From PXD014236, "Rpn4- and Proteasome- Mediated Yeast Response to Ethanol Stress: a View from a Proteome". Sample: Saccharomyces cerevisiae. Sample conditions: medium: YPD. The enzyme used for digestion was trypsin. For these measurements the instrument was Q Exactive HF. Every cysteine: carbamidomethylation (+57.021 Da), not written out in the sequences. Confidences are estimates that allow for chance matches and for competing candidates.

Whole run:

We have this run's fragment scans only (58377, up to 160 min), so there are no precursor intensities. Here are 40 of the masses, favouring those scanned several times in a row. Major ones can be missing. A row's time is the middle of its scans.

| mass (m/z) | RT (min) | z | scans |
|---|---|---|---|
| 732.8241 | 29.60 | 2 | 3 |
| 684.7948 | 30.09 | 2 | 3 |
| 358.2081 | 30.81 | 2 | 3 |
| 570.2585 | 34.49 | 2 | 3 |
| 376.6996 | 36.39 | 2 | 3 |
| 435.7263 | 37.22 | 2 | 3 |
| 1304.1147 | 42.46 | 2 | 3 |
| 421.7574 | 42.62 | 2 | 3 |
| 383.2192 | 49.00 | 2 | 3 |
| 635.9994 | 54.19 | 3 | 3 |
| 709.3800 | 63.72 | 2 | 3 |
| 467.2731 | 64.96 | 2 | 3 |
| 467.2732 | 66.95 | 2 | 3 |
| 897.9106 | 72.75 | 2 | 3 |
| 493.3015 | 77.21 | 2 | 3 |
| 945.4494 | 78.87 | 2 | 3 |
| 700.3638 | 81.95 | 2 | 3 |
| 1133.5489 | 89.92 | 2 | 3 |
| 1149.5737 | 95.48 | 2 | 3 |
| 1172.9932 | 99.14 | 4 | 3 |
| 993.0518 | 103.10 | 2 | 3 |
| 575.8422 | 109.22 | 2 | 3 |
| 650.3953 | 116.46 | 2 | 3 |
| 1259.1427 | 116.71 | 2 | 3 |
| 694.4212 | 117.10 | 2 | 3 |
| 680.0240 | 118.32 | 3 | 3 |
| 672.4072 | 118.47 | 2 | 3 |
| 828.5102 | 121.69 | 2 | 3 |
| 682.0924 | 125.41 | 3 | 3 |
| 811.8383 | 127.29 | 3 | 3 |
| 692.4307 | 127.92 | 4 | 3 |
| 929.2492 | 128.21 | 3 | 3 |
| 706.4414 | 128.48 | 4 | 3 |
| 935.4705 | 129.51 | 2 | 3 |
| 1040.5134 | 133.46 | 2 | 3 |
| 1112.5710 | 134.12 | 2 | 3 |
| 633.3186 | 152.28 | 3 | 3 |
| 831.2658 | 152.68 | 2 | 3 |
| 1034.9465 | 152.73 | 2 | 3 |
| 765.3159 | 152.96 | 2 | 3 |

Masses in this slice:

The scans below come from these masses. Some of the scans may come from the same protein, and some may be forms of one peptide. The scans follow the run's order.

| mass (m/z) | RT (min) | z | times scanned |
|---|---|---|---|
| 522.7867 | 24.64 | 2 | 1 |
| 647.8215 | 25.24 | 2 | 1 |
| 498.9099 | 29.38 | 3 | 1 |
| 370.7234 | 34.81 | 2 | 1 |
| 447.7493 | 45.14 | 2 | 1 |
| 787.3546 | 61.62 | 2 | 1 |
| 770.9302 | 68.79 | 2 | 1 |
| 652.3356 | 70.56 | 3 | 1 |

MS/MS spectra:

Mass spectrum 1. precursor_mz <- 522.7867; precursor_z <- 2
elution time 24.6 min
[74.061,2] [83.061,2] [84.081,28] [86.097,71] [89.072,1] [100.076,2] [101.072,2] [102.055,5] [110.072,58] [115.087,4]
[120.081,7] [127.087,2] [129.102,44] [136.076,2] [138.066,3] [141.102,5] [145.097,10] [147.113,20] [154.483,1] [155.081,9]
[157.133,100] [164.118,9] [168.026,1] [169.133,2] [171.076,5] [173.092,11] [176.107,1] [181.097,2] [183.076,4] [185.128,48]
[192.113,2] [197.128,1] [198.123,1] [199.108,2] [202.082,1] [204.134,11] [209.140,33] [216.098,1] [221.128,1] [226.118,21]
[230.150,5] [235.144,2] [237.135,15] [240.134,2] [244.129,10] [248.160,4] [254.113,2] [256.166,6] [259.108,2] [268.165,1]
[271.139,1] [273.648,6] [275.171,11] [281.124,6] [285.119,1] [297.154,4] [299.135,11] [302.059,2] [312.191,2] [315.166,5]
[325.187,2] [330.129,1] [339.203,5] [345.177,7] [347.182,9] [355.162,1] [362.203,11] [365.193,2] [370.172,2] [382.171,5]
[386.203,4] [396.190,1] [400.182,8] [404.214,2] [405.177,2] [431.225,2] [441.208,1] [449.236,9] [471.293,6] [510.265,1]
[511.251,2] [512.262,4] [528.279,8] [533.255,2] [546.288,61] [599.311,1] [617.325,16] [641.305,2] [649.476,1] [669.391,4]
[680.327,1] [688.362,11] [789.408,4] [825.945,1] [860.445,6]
First choice: AIATAAPSNTK
Estimated probability: 99%
Source protein: Actin-related protein 3 (ARP3, P47117)
Explained peaks:
mz,ion
74.06,immonium T
84.08,immonium K-NH3
86.10,immonium L/I
129.10,y1-H2O
145.10,int(AT-CO)
147.11,y1
155.08,int(AT-H2O)
157.13,a2
173.09,int(AT)
185.13,b2
202.08,int(SN)
216.10,int(NT)
226.12,int(ATA-H2O)
230.15,y2-H2O
240.13,int(AAP)
244.13,int(ATA)
248.16,y2
256.17,b3
273.65,y5++
281.12,int(PSN-H2O)
299.14,int(PSN)
315.17,int(ATAA)
339.20,b4-H2O
345.18,y3-NH3
362.20,y3
370.17,int(APSN)
386.20,y8-H2O++
400.18,int(PSNT)
431.23,y4-H2O
449.24,y4
528.28,y5-H2O
546.29,y5
599.31,y6-H2O
617.33,y6
688.36,y7
789.41,y8
860.45,y9

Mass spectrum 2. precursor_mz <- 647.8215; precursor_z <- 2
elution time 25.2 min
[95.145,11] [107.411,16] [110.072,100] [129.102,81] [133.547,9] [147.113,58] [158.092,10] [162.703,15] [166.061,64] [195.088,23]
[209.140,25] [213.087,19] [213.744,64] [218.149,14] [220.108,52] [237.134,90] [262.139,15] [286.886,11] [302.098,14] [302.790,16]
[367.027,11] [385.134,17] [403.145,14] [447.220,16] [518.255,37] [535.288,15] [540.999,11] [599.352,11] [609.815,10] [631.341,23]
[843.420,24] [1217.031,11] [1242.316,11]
First choice: VHGSAPDIAGQDK
Estimated probability: 99%
Source protein: Isocitrate dehydrogenase [NAD] subunit 2, mitochondrial (IDH2, P28241)
Explained peaks:
mz,ion
110.07,immonium H
129.10,y1-H2O
147.11,y1
195.09,int(HG)
209.14,a2
213.09,int(PD)
237.13,b2
262.14,y2
447.22,y4
518.26,y5
631.34,y6
843.42,y8

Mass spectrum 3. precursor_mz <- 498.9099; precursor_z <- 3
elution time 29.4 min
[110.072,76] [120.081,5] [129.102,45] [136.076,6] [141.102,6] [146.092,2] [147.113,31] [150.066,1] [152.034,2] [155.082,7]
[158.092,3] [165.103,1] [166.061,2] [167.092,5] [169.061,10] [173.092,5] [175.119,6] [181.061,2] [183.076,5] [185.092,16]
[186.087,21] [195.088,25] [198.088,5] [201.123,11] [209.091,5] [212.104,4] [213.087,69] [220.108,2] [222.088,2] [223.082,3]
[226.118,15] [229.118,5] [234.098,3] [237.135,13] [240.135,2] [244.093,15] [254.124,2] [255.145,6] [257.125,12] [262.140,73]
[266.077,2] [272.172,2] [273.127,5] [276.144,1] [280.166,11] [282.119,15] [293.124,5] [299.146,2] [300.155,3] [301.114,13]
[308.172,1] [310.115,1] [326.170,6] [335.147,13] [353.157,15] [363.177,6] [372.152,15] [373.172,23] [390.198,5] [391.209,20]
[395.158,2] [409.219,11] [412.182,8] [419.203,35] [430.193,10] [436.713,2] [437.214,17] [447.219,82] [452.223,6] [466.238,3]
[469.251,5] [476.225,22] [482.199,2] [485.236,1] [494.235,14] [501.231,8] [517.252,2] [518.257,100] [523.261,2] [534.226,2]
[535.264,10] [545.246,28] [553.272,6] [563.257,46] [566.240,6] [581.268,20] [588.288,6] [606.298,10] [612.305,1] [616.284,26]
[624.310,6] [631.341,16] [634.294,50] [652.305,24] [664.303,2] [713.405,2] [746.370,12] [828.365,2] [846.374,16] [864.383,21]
Relative to scan 2, the neutral mass is about 200.08 Da heavier. Shared peaks include scan 2's y1, y2, y4, y5 and y6. Shifted by that mass: that scan's b2 to 437.21 (b4 here).
First choice: EAVHGSAPDIAGQDK
Estimated probability: 99%
Source protein: Isocitrate dehydrogenase [NAD] subunit 2, mitochondrial (IDH2, P28241)
Explained peaks:
mz,ion
110.07,immonium H
129.10,y1-H2O
147.11,y1
158.09,int(GQ-CO)
167.09,int(HG-CO)
173.09,a2
183.08,b2-H2O
185.09,int(PD-CO)
186.09,int(GQ)
195.09,int(HG)
201.12,int(DI-CO)
213.09,int(PD)
229.12,int(DI)
237.14,int(VH)
244.09,int(QD)
257.13,int(AGQ)
262.14,y2
282.12,int(HGS)
300.16,b3
301.11,int(GQD)
308.17,int(AVH)
326.17,int(PDI)
353.16,int(HGSA)
372.15,int(AGQD)
373.17,y3-NH3
390.20,y3
409.22,a4
419.20,b4-H2O
430.19,y4-NH3
437.21,b4
447.22,y4
466.24,a5
476.23,b5-H2O
494.24,b5
501.23,y5-NH3
518.26,y5
553.27,b12++
563.26,b6-H2O
581.27,b6
624.31,a7
631.34,y6
634.29,b7-H2O
652.31,b7
746.37,y7
846.37,b9-H2O
864.38,b9

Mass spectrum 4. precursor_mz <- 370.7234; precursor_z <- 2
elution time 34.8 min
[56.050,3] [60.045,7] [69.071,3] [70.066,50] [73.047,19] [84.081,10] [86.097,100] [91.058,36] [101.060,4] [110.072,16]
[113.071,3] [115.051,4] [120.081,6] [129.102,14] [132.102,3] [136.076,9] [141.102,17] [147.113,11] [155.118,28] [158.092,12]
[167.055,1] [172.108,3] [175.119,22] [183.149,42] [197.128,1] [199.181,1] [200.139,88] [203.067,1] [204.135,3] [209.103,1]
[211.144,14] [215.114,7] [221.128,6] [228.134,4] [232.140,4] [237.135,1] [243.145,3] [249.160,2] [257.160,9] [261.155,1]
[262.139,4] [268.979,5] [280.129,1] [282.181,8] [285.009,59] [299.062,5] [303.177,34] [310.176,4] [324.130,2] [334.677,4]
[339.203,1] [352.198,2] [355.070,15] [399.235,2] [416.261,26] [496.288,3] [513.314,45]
First choice: NIPIAGR
Estimated probability: 99%
Source protein: Actin-related protein 3 (ARP3, P47117)
Explained peaks:
mz,ion
70.07,immonium P
86.10,immonium L/I
158.09,y1-NH3
175.12,y1
183.15,int(IP-CO)
200.14,a2
211.14,int(IP)
215.11,y2-NH3
228.13,b2
232.14,y2
257.16,y5++
282.18,int(PIA)
303.18,y3
339.20,int(PIAG)
399.24,y4-NH3
416.26,y4
496.29,y5-NH3
513.31,y5

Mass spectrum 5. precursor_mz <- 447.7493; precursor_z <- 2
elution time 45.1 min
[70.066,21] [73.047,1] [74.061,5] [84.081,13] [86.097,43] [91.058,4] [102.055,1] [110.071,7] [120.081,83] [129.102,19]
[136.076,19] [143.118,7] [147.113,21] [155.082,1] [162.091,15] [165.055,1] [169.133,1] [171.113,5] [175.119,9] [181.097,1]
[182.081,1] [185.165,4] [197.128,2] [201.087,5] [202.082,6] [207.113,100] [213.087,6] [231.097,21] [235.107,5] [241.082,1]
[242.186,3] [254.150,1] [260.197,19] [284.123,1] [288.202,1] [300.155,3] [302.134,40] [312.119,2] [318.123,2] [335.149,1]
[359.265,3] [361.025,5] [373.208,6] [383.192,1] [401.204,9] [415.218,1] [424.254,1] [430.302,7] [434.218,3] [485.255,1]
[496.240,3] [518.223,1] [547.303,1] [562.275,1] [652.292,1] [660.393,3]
First choice: SFTEAVIK
Estimated probability: 70%
Next best: other (prob. 30%)
Source protein: Isocitrate dehydrogenase [NAD] subunit 2, mitochondrial (IDH2, P28241), if the peptide is right
Explained peaks:
mz,ion
74.06,immonium T
84.08,immonium K-NH3
86.10,immonium L/I
102.06,immonium E
120.08,immonium F
129.10,y1-H2O
143.12,int(AV-CO)
147.11,y1
171.11,int(AV)
201.09,int(EA)
207.11,a2
213.09,int(TE-H2O)
231.10,int(TE)
235.11,b2
242.19,y2-H2O
260.20,y2
284.12,int(TEA-H2O)
300.16,int(EAV)
302.13,int(TEA)
359.27,y3
401.20,int(TEAV)
430.30,y4
518.22,b5-H2O
660.39,y6

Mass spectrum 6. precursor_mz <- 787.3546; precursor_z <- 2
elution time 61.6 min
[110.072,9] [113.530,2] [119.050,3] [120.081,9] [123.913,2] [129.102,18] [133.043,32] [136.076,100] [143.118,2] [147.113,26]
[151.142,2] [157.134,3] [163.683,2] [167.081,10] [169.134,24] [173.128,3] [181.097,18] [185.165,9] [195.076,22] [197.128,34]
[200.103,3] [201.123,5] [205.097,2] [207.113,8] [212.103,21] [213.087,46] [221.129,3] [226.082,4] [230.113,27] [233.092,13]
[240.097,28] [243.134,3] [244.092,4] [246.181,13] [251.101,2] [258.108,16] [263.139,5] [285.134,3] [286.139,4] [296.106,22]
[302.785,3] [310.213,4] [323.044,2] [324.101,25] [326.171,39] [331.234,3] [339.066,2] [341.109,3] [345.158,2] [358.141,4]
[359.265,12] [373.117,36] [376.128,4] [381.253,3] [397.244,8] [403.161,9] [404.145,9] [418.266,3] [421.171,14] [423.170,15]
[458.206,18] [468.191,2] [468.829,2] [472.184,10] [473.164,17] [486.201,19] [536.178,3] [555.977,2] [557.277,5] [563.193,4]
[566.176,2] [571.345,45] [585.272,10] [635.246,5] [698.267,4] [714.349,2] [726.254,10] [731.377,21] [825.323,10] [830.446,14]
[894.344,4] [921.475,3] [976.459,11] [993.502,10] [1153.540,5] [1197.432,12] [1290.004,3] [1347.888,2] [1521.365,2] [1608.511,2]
First choice: QEYCYVCPDIVK
Estimated probability: 99%
Source protein: Actin-related protein 3 (ARP3, P47117)
Explained peaks:
mz,ion
129.10,y1-H2O
133.04,immonium C(cam)
136.08,immonium Y
147.11,y1
230.11,a2
240.10,b2-H2O
246.18,y2
258.11,b2
326.17,int(PDI)
359.27,y3
373.12,int(CPD)
403.16,b3-H2O
404.15,b3-NH3
421.17,b3
423.17,int(CYV)
472.18,int(VCPD)
486.20,int(CPDI)
563.19,b4-H2O
571.35,y5
714.35,y6-NH3
726.25,b5-H2O
731.38,y6
825.32,b6-H2O
830.45,y7
993.50,y8
1153.54,y9
1197.43,b9-H2O

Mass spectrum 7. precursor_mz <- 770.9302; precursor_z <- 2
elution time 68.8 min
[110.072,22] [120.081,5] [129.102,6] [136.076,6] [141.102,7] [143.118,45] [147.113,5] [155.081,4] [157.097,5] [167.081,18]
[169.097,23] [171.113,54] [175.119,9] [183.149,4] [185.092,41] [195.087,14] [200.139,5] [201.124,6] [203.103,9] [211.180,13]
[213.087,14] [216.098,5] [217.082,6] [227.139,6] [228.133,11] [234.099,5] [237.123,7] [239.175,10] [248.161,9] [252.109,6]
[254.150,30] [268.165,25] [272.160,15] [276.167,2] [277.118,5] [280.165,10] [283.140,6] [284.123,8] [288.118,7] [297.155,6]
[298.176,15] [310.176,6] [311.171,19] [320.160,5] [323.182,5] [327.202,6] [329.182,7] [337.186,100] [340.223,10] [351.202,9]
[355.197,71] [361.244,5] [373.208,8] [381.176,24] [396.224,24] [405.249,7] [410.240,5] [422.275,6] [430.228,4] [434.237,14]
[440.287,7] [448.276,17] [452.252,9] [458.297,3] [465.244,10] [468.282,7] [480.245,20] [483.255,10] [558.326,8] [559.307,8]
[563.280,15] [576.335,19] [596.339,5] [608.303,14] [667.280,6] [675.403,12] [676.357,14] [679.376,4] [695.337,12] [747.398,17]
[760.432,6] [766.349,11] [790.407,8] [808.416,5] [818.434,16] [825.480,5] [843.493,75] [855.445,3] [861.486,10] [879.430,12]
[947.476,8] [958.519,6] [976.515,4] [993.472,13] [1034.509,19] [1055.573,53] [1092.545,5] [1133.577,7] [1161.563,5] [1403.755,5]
First choice: GLTTIPDPAVQSITK
Estimated probability: 99%
Source protein: Isocitrate dehydrogenase [NAD] subunit 2, mitochondrial (IDH2, P28241)
Explained peaks:
mz,ion
129.10,y1-H2O
143.12,a2
147.11,y1
171.11,b2
248.16,y2
254.15,b3-H2O
268.17,int(PAV)
272.16,b3
284.12,int(DPA)
311.17,int(QSI-H2O)
329.18,int(QSI)
355.20,b4-H2O
361.24,y3
373.21,b4
381.18,int(PDPA)
396.22,int(PAVQ)
430.23,int(QSIT)
448.28,y4
468.28,b5-H2O
480.25,int(PDPAV)
483.26,int(PAVQS)
558.33,y5-H2O
559.31,y5-NH3
576.34,y5
596.34,int(PAVQSI)
608.30,int(PDPAVQ)
675.40,y6
825.48,y8-H2O
843.49,y8
958.52,y9
1055.57,y10

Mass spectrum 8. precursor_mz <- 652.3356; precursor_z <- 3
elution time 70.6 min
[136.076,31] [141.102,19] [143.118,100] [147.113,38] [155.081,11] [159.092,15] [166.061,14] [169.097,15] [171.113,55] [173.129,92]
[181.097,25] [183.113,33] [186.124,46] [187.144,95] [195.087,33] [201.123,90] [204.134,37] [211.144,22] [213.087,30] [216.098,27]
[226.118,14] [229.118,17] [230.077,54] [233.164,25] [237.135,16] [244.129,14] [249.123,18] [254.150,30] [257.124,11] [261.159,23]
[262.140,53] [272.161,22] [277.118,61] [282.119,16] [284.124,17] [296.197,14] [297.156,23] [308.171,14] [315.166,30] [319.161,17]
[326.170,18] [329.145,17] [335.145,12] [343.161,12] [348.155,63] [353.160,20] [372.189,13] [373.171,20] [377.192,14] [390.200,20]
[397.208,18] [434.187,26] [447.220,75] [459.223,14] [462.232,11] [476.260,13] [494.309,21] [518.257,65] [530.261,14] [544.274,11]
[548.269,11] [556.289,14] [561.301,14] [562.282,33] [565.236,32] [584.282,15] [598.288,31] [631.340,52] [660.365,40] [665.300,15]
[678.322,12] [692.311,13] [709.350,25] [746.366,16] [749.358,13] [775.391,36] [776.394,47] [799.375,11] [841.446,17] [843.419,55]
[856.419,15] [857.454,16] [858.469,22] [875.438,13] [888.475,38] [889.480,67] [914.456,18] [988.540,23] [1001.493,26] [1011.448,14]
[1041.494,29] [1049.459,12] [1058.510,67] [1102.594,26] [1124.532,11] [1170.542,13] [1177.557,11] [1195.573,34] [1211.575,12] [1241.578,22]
Compared with scan 3, the neutral mass is about 460.28 Da heavier. The peaks in common include that scan's y1, y2, y3, y4, y5, y6 and y7.
First choice: ISIFEAVHGSAPDIAGQDK
Estimated probability: 99%
Source protein: Isocitrate dehydrogenase [NAD] subunit 2, mitochondrial (IDH2, P28241)
Explained peaks:
mz,ion
147.11,y1
173.13,a2
183.11,b2-H2O
201.12,b2
216.10,int(GSA)
244.13,y2-H2O
257.12,int(AGQ)
262.14,y2
282.12,int(HGS)
284.12,int(APD)
296.20,b3-H2O
308.17,int(AVH)
326.17,int(PDI)
348.16,int(FEA)
372.19,y3-H2O
373.17,y3-NH3
390.20,y3
397.21,int(APDI)
447.22,y4
518.26,y5
598.29,y12++
631.34,y6
746.37,y7
843.42,y8
914.46,y9
1001.49,y10
1058.51,y11
1177.56,y12-H2O
1195.57,y12

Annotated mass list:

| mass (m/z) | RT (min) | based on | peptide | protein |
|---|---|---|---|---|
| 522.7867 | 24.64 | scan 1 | AIATAAPSNTK | ARP3 |
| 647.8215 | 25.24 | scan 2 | VHGSAPDIAGQDK | IDH2 |
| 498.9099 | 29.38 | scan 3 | EAVHGSAPDIAGQDK | IDH2 |
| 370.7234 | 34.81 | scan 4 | NIPIAGR | ARP3 |
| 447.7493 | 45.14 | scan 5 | SFTEAVIK (uncertain) | IDH2, if the peptide is right |
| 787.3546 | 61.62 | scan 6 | QEYCYVCPDIVK | ARP3 |
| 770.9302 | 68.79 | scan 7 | GLTTIPDPAVQSITK | IDH2 |
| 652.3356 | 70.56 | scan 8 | ISIFEAVHGSAPDIAGQDK | IDH2 |

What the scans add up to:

- Scans 1, 4 and 6: 3 peptides of Actin-related protein 3 (ARP3, P47117). These scans cover residues 35-45, 230-236 and 264-275 of its 449 residues.
- Scans 2, 3, 7 and 8: 4 peptides of Isocitrate dehydrogenase [NAD] subunit 2, mitochondrial (IDH2, P28241). These scans cover residues 80-94 and 289-307 of its 369 residues. Scan 5 may belong here too.